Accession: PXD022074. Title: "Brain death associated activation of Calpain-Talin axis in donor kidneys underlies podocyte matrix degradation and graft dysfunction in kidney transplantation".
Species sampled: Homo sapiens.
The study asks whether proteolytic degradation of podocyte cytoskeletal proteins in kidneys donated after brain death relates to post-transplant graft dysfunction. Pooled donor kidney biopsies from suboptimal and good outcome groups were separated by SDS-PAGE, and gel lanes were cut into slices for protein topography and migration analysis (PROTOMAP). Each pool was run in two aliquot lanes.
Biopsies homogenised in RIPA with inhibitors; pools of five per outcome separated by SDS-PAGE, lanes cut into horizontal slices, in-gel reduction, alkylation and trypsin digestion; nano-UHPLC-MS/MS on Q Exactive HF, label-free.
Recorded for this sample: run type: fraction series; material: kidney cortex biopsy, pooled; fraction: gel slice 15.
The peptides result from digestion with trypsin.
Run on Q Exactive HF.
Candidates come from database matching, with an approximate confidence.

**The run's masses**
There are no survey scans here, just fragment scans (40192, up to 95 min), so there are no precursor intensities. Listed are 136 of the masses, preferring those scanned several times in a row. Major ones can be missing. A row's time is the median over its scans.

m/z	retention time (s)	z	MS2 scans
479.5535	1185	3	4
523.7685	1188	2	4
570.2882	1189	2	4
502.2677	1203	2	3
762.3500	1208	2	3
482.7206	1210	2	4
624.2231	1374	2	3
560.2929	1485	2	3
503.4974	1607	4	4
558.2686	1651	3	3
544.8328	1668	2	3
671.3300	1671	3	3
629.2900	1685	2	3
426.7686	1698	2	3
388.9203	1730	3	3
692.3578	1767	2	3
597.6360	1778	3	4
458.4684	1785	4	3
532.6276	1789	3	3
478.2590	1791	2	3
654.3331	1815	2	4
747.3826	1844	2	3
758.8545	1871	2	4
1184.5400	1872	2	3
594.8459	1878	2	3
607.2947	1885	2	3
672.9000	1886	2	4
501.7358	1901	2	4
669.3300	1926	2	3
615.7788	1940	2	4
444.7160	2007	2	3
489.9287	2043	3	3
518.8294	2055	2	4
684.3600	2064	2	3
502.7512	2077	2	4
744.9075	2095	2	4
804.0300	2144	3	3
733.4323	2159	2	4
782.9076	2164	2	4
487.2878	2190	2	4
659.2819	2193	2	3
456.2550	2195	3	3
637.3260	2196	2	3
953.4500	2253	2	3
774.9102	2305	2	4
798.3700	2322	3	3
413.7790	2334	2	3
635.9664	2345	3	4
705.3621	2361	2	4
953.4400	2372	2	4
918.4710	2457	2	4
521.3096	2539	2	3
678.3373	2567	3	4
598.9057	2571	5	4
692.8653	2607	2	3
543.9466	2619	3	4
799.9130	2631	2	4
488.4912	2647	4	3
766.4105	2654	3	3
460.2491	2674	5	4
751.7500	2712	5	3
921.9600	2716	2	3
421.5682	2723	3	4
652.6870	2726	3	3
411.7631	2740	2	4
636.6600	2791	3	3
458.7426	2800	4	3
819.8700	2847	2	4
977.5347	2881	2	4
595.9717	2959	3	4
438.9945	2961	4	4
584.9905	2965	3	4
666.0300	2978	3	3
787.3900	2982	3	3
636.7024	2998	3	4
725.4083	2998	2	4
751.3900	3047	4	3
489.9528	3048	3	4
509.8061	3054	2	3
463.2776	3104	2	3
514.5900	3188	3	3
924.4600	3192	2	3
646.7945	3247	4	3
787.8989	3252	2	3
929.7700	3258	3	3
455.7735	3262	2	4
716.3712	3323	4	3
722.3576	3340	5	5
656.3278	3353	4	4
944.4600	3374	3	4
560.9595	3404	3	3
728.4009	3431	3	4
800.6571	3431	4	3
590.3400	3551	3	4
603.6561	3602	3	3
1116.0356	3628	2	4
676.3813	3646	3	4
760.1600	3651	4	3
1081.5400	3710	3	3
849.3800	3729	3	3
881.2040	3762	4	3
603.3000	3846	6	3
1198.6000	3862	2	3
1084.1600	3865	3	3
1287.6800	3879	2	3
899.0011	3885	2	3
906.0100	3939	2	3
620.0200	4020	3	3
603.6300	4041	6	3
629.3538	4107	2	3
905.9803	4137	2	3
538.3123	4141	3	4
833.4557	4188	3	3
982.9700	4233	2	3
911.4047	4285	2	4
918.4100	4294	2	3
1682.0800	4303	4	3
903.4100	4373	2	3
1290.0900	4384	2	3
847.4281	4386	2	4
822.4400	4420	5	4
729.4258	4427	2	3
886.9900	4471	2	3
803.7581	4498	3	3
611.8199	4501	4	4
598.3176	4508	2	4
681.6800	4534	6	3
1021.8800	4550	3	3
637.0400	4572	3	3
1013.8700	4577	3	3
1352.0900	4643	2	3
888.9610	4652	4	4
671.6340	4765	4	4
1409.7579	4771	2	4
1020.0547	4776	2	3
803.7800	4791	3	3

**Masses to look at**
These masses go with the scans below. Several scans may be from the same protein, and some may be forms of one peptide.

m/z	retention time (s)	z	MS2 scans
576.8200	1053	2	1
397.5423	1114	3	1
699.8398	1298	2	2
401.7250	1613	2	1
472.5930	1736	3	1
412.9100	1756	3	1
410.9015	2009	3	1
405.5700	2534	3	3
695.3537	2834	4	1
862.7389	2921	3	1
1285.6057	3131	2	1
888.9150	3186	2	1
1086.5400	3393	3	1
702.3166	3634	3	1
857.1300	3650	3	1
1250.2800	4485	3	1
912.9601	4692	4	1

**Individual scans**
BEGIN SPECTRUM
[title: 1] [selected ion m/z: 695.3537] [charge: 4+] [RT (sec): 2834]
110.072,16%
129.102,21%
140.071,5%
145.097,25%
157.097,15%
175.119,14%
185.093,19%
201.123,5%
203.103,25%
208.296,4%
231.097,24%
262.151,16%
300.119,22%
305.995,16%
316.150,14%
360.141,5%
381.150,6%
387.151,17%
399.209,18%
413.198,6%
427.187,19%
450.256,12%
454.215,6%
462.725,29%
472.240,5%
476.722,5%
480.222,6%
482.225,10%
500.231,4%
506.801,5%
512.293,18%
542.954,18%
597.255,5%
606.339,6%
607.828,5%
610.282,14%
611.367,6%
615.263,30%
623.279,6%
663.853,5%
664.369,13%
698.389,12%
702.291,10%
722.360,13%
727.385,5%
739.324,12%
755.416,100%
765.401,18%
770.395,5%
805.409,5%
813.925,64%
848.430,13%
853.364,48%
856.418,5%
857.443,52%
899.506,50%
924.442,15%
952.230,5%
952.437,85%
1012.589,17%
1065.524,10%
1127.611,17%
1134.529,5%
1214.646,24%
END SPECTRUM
Suggested sequence: not identified

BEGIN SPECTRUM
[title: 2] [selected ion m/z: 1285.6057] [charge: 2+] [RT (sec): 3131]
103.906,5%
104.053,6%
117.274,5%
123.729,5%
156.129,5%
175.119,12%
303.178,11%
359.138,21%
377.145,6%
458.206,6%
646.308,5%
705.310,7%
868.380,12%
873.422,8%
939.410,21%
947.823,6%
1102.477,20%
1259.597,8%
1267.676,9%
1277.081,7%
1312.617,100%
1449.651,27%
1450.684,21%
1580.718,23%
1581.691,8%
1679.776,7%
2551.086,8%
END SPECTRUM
Suggested sequence: SAMSVQSSLVMHPIYAYGSEEQR (0.99)
Source protein: Glutaryl-CoA dehydrogenase, mitochondrial (GCDH, Q92947)
Ion assignments: 1312.617 -> y11, 1449.651 -> y12, 1580.718 -> y13, 939.410 -> y8, 359.138 -> b4-H2O, 1102.477 -> y9, 175.119 -> y1, 868.380 -> y7, 303.178 -> y2, 873.422 -> b9-H2O, 1277.081 -> parent-NH3^2, 1679.776 -> y14, 705.310 -> y6, 458.206 -> b5-H2O, 377.145 -> b4, 104.053 -> Imm-M

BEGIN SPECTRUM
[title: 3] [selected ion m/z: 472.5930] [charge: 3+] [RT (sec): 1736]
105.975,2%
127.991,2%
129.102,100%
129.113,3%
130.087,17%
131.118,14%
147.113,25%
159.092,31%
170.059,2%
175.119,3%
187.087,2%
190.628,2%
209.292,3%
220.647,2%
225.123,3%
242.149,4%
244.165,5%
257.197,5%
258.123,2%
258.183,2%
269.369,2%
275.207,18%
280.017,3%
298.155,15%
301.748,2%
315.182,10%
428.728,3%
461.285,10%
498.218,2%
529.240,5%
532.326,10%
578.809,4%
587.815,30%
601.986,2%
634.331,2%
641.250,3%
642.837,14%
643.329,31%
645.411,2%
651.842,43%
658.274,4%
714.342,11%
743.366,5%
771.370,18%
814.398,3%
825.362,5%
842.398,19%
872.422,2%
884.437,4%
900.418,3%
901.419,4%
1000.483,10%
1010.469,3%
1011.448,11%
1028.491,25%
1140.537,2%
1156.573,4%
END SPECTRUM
Suggested sequence: IQERDELAWKK (0.99)
Source protein: Alpha-2-macroglobulin receptor-associated protein (LRPAP1, P30533)
Ion assignments: 129.102 -> y1-H2O, 651.842 -> y10^2, 643.329 -> y10-NH3^2, 159.092 -> Imm-W, 587.815 -> y9^2, 147.113 -> y1, 275.207 -> y2, 771.370 -> b6, 130.087 -> y1-NH3, 642.837 -> y10-H2O^2, 532.326 -> y4, 315.182 -> int WK, 461.285 -> y3, 257.197 -> y2-H2O, 529.240 -> int QERD, 743.366 -> a6, 242.149 -> b2, 578.809 -> y9-H2O^2, 884.437 -> b7, 129.113 -> Imm-R, 225.123 -> b2-NH3, 645.411 -> y5, 258.123 -> int AW, 258.183 -> y2-NH3

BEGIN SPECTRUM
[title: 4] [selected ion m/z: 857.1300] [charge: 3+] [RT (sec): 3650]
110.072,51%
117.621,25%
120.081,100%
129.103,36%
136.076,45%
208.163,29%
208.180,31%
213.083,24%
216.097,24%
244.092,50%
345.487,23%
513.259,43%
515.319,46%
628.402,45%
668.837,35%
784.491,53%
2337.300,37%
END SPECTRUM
Suggested sequence: NEVFHREIISEMGELGVLGPTIK via the M+1 peak (0.60)
Source protein: Glutaryl-CoA dehydrogenase, mitochondrial (GCDH, Q92947), if the peptide is right
Ion assignments: 120.081 -> Imm-F, 784.491 -> y8, 110.072 -> Imm-H, 244.092 -> b2, 515.319 -> y5, 628.402 -> y6, 513.259 -> b8^2, 129.103 -> y1-H2O, 668.837 -> b11-H2O^2, 216.097 -> a2

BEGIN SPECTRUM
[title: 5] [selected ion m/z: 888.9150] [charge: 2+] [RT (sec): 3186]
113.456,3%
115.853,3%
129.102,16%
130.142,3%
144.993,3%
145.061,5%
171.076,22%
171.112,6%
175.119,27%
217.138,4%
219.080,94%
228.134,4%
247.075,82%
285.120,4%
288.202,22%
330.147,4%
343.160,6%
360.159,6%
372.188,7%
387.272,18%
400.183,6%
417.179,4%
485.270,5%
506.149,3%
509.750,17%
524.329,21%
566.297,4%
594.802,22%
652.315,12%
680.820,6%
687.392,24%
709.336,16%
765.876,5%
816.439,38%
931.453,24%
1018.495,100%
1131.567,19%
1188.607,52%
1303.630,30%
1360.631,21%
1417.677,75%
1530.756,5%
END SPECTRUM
Suggested sequence: DMLGGN[Deamidated]GISDEYHVIR (0.99)
Source protein: Glutaryl-CoA dehydrogenase, mitochondrial (GCDH, Q92947)
Ion assignments: 1018.495 -> y8, 219.080 -> a2, 247.075 -> b2, 1417.677 -> y13, 1188.607 -> y10, 816.439 -> y6, 1303.630 -> y11, 175.119 -> y1, 687.392 -> y5, 931.453 -> y7, 594.802 -> y10^2, 288.202 -> y2, 524.329 -> y4, 1360.631 -> y12, 1131.567 -> y9, 387.272 -> y3, 509.750 -> y8^2, 709.336 -> y13^2, 652.315 -> y11^2, 680.820 -> y12^2, 171.112 -> int LG, 343.160 -> int LGGN[Deamidated], 360.159 -> b3, 1530.756 -> y14, 765.876 -> y14^2, 417.179 -> b4, 566.297 -> y9^2, 228.134 -> int LGG

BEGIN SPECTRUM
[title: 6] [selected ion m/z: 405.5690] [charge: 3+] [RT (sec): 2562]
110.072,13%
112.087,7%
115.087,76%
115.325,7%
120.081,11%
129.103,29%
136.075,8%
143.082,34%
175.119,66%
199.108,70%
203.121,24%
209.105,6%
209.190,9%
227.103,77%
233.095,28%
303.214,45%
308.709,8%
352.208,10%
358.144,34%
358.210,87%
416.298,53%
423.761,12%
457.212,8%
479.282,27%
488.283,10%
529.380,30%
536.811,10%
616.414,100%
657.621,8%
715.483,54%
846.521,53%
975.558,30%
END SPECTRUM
Suggested sequence: AAPEMVSLLKR (0.99)
Source protein: Glutaryl-CoA dehydrogenase, mitochondrial (GCDH, Q92947)
Ion assignments: 616.414 -> y5, 358.210 -> y9^3, 227.103 -> int PE, 115.087 -> a2, 199.108 -> int PE-CO, 175.119 -> y1, 715.483 -> y6, 416.298 -> y3, 846.521 -> y7, 303.214 -> y2, 358.144 -> int PEM, 143.082 -> b2, 529.380 -> y4, 975.558 -> y8, 479.282 -> y8-H2O^2, 423.761 -> y7^2, 536.811 -> y9^2, 488.283 -> y8^2, 457.212 -> int PEMV, 308.709 -> y5^2, 112.087 -> Imm-R-NH3

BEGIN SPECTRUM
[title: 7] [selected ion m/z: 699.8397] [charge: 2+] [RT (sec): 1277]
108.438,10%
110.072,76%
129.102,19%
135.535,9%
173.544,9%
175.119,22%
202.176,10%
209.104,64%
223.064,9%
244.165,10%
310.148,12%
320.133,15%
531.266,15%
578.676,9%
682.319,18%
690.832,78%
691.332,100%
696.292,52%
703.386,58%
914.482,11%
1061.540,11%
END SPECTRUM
Suggested sequence: HAESVGDGERVSR (0.90)
Source protein: Alpha-2-macroglobulin receptor-associated protein (LRPAP1, P30533)
Ion assignments: 691.332 -> parent-NH3^2, 690.832 -> parent-H2O^2, 110.072 -> Imm-H, 209.104 -> b2, 703.386 -> y6, 696.292 -> b7, 175.119 -> y1, 320.133 -> b3-H2O, 531.266 -> y10^2, 310.148 -> a3, 1061.540 -> y10

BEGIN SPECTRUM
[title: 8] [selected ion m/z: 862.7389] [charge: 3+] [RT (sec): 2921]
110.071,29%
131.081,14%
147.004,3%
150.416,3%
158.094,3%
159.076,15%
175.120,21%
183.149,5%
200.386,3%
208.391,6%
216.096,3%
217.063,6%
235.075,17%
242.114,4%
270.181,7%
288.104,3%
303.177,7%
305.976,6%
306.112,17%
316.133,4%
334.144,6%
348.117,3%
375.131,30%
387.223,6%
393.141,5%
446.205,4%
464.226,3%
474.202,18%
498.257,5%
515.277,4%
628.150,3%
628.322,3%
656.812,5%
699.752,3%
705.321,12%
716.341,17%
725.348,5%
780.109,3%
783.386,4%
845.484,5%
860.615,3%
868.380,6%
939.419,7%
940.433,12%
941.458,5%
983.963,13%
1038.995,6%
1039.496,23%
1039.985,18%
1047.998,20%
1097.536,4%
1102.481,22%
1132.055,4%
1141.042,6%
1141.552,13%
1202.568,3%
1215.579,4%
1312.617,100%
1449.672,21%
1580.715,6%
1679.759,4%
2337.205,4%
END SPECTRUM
Relative to scan 2, the neutral mass is about 16.00 Da heavier. The peaks in common include scan 2's y2, y6, y7, y8, y9, y11, y12 and y13. Moved by the same mass: scan 2's b4 to 393.141.
Suggested sequence: SAM[Oxidation]SVQSSLVMHPIYAYGSEEQR (0.99)
Source protein: Glutaryl-CoA dehydrogenase, mitochondrial (GCDH, Q92947)
Ion assignments: 1312.617 -> y11, 375.131 -> b4-H2O, 110.071 -> Imm-H, 1039.496 -> y18-NH3^2, 1102.481 -> y9, 1449.672 -> y12, 175.120 -> y1, 1047.998 -> y18^2, 474.202 -> b5-H2O, 716.341 -> y12-H2O^2, 306.112 -> b3, 235.075 -> int M[Oxidation]S, 159.076 -> b2, 131.081 -> a2, 1141.552 -> y20^2+i, 983.963 -> y17^2, 705.321 -> y6, 939.419 -> y8, 303.177 -> y2, 1038.995 -> y18-H2O^2, 217.063 -> int M[Oxidation]S-H2O, 1141.042 -> y20^2, 1580.715 -> y13, 387.223 -> int SSLV, 334.144 -> int M[Oxidation]SV, 868.380 -> y7, 656.812 -> y11^2, 393.141 -> b4, 725.348 -> y12^2, 941.458 -> b17^2, 1215.579 -> y10, 1132.055 -> y20-H2O^2, 242.114 -> b3-CH4SO, 1097.536 -> y19^2, 316.133 -> y5-NH3^2, 158.094 -> y1-NH3, 288.104 -> b3-H2O, 216.096 -> int QS

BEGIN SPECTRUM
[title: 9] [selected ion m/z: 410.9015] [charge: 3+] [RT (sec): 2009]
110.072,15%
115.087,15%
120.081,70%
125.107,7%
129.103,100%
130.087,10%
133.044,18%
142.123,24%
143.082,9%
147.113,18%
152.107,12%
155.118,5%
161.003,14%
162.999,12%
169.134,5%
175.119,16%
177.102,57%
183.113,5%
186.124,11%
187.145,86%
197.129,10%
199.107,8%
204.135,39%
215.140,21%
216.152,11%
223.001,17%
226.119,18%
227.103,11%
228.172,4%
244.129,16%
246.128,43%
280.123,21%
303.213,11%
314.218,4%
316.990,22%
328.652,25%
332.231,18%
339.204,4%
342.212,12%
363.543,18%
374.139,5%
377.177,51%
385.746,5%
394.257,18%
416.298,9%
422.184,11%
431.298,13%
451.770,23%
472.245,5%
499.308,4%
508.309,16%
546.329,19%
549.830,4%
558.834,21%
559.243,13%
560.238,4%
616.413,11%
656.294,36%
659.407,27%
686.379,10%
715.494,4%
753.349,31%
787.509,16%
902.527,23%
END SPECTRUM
Against scan 6, the neutral mass is about 16.00 Da heavier. Recurring here: that scan's b2, y1, y2, y3, y5 and y6. Moved by the same mass, divided by the ion's charge: that scan's y9^3 to 363.543.
Suggested sequence: AAPEM[Oxidation]VSLLKR (0.90)
Source protein: Glutaryl-CoA dehydrogenase, mitochondrial (GCDH, Q92947)
Ion assignments: 363.543 -> y9^3, 175.119 -> y1, 115.087 -> a2, 303.213 -> y2, 616.413 -> y5, 143.082 -> b2, 416.298 -> y3, 715.494 -> y6
Apparently also in the isolation window: LTLDKLDVKGK, charge 3, m/z 410.59; its peaks: 147.113 -> y1, 204.135 -> y2, 215.140 -> b2, 332.231 -> y3, 431.298 -> y4, 546.329 -> y5, 659.407 -> y6, 787.509 -> y7, 902.527 -> y8

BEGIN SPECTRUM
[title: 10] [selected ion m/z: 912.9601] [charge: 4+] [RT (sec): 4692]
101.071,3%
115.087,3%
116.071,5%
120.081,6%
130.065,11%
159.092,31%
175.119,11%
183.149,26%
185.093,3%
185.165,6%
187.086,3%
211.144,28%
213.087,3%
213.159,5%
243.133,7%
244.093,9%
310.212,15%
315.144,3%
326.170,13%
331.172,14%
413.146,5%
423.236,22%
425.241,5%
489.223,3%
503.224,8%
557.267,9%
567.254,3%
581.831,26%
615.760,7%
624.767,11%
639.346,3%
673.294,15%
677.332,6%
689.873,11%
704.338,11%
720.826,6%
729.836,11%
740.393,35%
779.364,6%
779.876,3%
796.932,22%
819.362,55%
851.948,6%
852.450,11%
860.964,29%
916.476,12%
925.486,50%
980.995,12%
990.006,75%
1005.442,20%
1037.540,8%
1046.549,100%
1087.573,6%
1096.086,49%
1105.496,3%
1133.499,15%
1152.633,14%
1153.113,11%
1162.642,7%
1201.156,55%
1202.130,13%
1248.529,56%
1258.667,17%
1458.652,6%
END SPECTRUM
Suggested sequence: SSRPEFDWQDPLVLEEQLTTDEILIRDTFR (0.99)
Source protein: Glutaryl-CoA dehydrogenase, mitochondrial (GCDH, Q92947)
Ion assignments: 1046.549 -> y17^2, 990.006 -> y16^2, 1248.529 -> b10, 1201.156 -> y20^2, 819.362 -> b7, 925.486 -> y15^2, 1096.086 -> y18^2, 740.393 -> y12^2, 159.092 -> Imm-W, 860.964 -> y14^2, 211.144 -> int PL, 581.831 -> y9^2, 183.149 -> int PL-CO, 796.932 -> y13^2, 423.236 -> y3, 1005.442 -> b8, 1258.667 -> y21^2, 1133.499 -> b9, 673.294 -> b11^2, 310.212 -> int PLV, 331.172 -> b3, 1152.633 -> y19^2, 326.170 -> int DPL, 916.476 -> y15-H2O^2, 980.995 -> y16-H2O^2, 852.450 -> y14-NH3^2, 689.873 -> y11^2, 729.836 -> b12^2, 704.338 -> b6, 624.767 -> b10^2, 175.119 -> y1, 244.093 -> int QD, 557.267 -> b5, 503.224 -> b8^2, 1037.540 -> y17-H2O^2, 615.760 -> b10-H2O^2, 243.133 -> int LE, 1458.652 -> b12, 120.081 -> Imm-F, 185.165 -> int LV-CO, 720.826 -> b12-H2O^2, 779.364 -> b13^2, 1087.573 -> y18-NH3^2, 677.332 -> y5-NH3, 213.159 -> int LV, 425.241 -> int DPLV, 567.254 -> b9^2, 315.144 -> int WQ, 101.071 -> Imm-Q, 213.087 -> int DP, 639.346 -> y10^2, 185.093 -> int DP-CO

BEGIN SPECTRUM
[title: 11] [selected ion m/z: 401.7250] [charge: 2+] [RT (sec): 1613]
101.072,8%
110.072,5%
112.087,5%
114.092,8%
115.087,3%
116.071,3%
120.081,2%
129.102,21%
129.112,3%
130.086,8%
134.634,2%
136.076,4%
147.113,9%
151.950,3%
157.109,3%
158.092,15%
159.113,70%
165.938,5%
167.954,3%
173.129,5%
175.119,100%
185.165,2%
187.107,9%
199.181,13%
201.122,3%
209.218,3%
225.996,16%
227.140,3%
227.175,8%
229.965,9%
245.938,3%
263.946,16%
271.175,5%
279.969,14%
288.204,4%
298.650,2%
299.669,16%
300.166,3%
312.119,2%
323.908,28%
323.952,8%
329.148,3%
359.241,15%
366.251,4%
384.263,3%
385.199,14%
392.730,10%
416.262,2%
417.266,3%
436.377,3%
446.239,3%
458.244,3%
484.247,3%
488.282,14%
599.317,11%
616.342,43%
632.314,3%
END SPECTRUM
Suggested sequence: SVQEALR (0.98)
Source protein: Ketohexokinase (KHK, P50053)
Ion assignments: 175.119 -> y1, 159.113 -> a2, 616.342 -> y5, 299.669 -> y5-H2O^2, 359.241 -> y3, 158.092 -> y1-NH3, 488.282 -> y4, 599.317 -> y5-NH3, 187.107 -> b2, 101.072 -> Imm-Q, 112.087 -> Imm-R-NH3, 271.175 -> y2-NH3, 288.204 -> y2, 157.109 -> y1-H2O, 329.148 -> int QEA, 129.112 -> Imm-R

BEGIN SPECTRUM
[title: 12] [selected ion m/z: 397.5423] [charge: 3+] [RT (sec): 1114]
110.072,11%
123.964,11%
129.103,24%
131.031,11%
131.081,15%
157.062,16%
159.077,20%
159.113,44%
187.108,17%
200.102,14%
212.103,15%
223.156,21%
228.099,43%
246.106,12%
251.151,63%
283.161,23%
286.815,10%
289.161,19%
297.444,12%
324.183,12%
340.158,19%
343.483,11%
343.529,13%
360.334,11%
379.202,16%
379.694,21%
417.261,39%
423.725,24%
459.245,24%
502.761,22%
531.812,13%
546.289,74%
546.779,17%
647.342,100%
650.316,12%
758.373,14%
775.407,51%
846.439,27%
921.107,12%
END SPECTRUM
Suggested sequence: VSSAAQTEKGGR (0.99)
Source protein: Glutaryl-CoA dehydrogenase, mitochondrial (GCDH, Q92947)
Ion assignments: 647.342 -> y6, 546.289 -> y5, 775.407 -> y7, 159.113 -> a2, 417.261 -> y4, 846.439 -> y8, 459.245 -> y9^2, 423.725 -> y8^2, 502.761 -> y10^2, 379.694 -> y7-NH3^2, 159.077 -> int SA, 289.161 -> y3, 187.108 -> b2, 379.202 -> y7-H2O^2, 131.081 -> int SA-CO, 758.373 -> y7-NH3, 200.102 -> int AQ, 324.183 -> y6^2

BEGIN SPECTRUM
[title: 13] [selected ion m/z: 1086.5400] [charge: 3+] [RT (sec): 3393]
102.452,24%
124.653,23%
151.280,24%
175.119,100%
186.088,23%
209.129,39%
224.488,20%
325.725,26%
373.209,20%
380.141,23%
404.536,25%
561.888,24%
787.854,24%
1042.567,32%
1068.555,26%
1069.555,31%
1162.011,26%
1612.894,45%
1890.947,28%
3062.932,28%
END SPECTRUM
Suggested sequence: unassigned

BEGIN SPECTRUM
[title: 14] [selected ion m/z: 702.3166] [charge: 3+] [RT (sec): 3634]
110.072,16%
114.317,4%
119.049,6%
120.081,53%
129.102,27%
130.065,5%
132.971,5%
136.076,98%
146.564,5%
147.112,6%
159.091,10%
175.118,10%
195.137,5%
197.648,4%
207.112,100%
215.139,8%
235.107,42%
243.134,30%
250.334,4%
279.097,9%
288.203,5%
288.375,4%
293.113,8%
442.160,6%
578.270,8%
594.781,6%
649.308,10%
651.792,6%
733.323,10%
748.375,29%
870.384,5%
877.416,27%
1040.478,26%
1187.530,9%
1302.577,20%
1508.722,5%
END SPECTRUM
Suggested sequence: SFLEYYDFYEVAC[Carbamidomethyl]KDR (0.99)
Source protein: Ubiquitin-conjugating enzyme E2 Z (UBE2Z, Q9H832)
Ion assignments: 207.112 -> a2, 136.076 -> Imm-Y, 120.081 -> Imm-F, 235.107 -> b2, 243.134 -> int LE, 748.375 -> y6, 877.416 -> y7, 1040.478 -> y8, 1302.577 -> y10, 649.308 -> y5, 175.118 -> y1, 733.323 -> y11^2, 279.097 -> int YD, 215.139 -> int LE-CO, 293.113 -> int EY, 578.270 -> y4, 442.160 -> int YYD, 651.792 -> y10^2

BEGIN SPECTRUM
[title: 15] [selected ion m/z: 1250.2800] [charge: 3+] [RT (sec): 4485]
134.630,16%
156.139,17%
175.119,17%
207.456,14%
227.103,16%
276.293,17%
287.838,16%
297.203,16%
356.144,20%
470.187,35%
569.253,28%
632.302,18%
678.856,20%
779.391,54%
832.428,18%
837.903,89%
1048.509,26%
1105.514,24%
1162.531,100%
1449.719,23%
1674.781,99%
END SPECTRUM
Suggested sequence: ASATGMIIM[Oxidation]DGVEVPEENVLPGASSLGGPFGC[Carbamidomethyl]LNNAR via the M+2 peak (0.50); else ASATGMIIM[Oxidation]DGVEVPEEN[Deamidated]VLPGASSLGGPFGC[Carbamidomethyl]LNNAR via the M+1 peak (0.05)
Either deamidation, or the instrument picked a heavier isotope.
Source protein: Glutaryl-CoA dehydrogenase, mitochondrial (GCDH, Q92947), if the peptide is right
Ion assignments, assuming the first: 1162.531 -> y11, 1674.781 -> y17, 837.903 -> y17^2, 470.187 -> int PEEN, 569.253 -> int PEENV, 1048.509 -> y9, 1105.514 -> y10, 356.144 -> int PEE, 632.302 -> b7, 175.119 -> y1, 227.103 -> int PE

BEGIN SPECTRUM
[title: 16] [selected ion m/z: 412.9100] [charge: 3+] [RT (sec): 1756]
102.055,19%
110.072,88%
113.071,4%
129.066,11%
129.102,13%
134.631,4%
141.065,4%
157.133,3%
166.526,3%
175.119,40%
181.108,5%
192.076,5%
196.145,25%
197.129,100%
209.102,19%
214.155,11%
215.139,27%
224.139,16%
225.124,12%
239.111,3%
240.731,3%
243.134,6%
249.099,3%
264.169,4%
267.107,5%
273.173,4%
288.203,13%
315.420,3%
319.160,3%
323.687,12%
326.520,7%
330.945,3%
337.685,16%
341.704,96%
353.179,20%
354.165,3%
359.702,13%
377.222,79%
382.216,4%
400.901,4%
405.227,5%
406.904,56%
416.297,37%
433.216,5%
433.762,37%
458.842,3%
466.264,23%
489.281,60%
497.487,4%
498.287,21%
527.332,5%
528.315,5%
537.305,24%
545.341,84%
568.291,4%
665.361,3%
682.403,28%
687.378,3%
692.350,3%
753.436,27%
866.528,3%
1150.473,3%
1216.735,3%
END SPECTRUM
Suggested sequence: QLEIAHEKLR (0.90)
Source protein: Alpha-2-macroglobulin receptor-associated protein (LRPAP1, P30533)
Ion assignments: 341.704 -> y5^2, 110.072 -> Imm-H, 545.341 -> y4, 377.222 -> y6^2, 489.281 -> y8-H2O^2, 406.904 -> parent-H2O^3, 175.119 -> y1, 416.297 -> y3, 433.762 -> y7^2, 682.403 -> y5, 215.139 -> int LE-CO, 753.436 -> y6, 537.305 -> b5-H2O, 466.264 -> b4-H2O, 498.287 -> y8^2, 353.179 -> b3-H2O, 209.102 -> int AH, 102.055 -> Imm-E, 337.685 -> b6-H2O^2, 224.139 -> b2-H2O, 288.203 -> y2, 225.124 -> b2-NH3, 214.155 -> a2, 243.134 -> int LE, 527.332 -> y4-H2O, 267.107 -> int HE, 181.108 -> int AH-CO, 528.315 -> y4-NH3, 264.169 -> y4-H2O^2, 273.173 -> y4^2, 354.165 -> b3-NH3, 866.528 -> y7, 249.099 -> int HE-H2O

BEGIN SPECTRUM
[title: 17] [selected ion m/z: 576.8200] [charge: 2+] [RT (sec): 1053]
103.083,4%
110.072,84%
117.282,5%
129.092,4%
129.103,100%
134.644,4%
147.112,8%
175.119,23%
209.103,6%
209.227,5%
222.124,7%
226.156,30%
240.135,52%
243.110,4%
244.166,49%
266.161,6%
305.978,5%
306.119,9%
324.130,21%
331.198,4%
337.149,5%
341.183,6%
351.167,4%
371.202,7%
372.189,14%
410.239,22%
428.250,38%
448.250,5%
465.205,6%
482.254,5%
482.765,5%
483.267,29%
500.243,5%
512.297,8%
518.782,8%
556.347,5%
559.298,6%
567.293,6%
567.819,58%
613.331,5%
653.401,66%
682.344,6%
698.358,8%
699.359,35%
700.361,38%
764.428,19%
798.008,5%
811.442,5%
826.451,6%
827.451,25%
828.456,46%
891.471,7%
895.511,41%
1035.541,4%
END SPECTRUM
Suggested sequence: EKNQPKPSPK (0.99)
Source protein: Alpha-2-macroglobulin receptor-associated protein (LRPAP1, P30533)
Ion assignments: 129.103 -> y1-H2O, 653.401 -> y6, 567.819 -> parent-H2O^2, 240.135 -> b2-H2O, 244.166 -> y2, 895.511 -> y8, 428.250 -> y4, 226.156 -> y2-H2O, 410.239 -> y4-H2O, 764.428 -> y7-NH3, 372.189 -> b3, 147.112 -> y1, 512.297 -> y9^2, 371.202 -> int KNQ, 891.471 -> b8-H2O, 448.250 -> y8^2, 500.243 -> b4, 556.347 -> y5, 331.198 -> y3, 243.110 -> int NQ

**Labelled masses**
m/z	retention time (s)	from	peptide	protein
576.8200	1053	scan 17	EKNQPKPSPK	LRPAP1
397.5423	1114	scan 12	VSSAAQTEKGGR	GCDH
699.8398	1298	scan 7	HAESVGDGERVSR	LRPAP1
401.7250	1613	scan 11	SVQEALR	KHK
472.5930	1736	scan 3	IQERDELAWKK	LRPAP1
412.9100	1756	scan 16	QLEIAHEKLR	LRPAP1
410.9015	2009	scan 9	AAPEM[Oxidation]VSLLKR	GCDH
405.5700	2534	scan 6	AAPEMVSLLKR	GCDH
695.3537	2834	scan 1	unknown	-
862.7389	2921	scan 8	SAM[Oxidation]SVQSSLVMHPIYAYGSEEQR	GCDH
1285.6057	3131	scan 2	SAMSVQSSLVMHPIYAYGSEEQR	GCDH
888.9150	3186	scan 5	DMLGGN[Deamidated]GISDEYHVIR	GCDH
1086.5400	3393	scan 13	unknown	-
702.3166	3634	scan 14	SFLEYYDFYEVAC[Carbamidomethyl]KDR	UBE2Z
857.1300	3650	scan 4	NEVFHREIISEMGELGVLGPTIK via the M+1 peak (uncertain)	GCDH, if the peptide is right
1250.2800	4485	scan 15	ASATGMIIM[Oxidation]DGVEVPEENVLPGASSLGGPFGC[Carbamidomethyl]LNNAR via the M+2 peak (uncertain)	GCDH, if the peptide is right
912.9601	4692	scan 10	SSRPEFDWQDPLVLEEQLTTDEILIRDTFR	GCDH

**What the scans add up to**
- Scans 2, 5, 6, 8, 9, 10 and 12: 5 peptides of Glutaryl-CoA dehydrogenase, mitochondrial (GCDH, Q92947). These scans cover residues 24-35, 43-72, 139-161, 362-372 and 387-402 of its 438 residues. Scans 4 and 15 may belong here too.
- Scans 3, 7, 16 and 17: 4 peptides of Alpha-2-macroglobulin receptor-associated protein (LRPAP1, P30533). These scans cover residues 38-47, 85-95 and 297-319 of its 357 residues.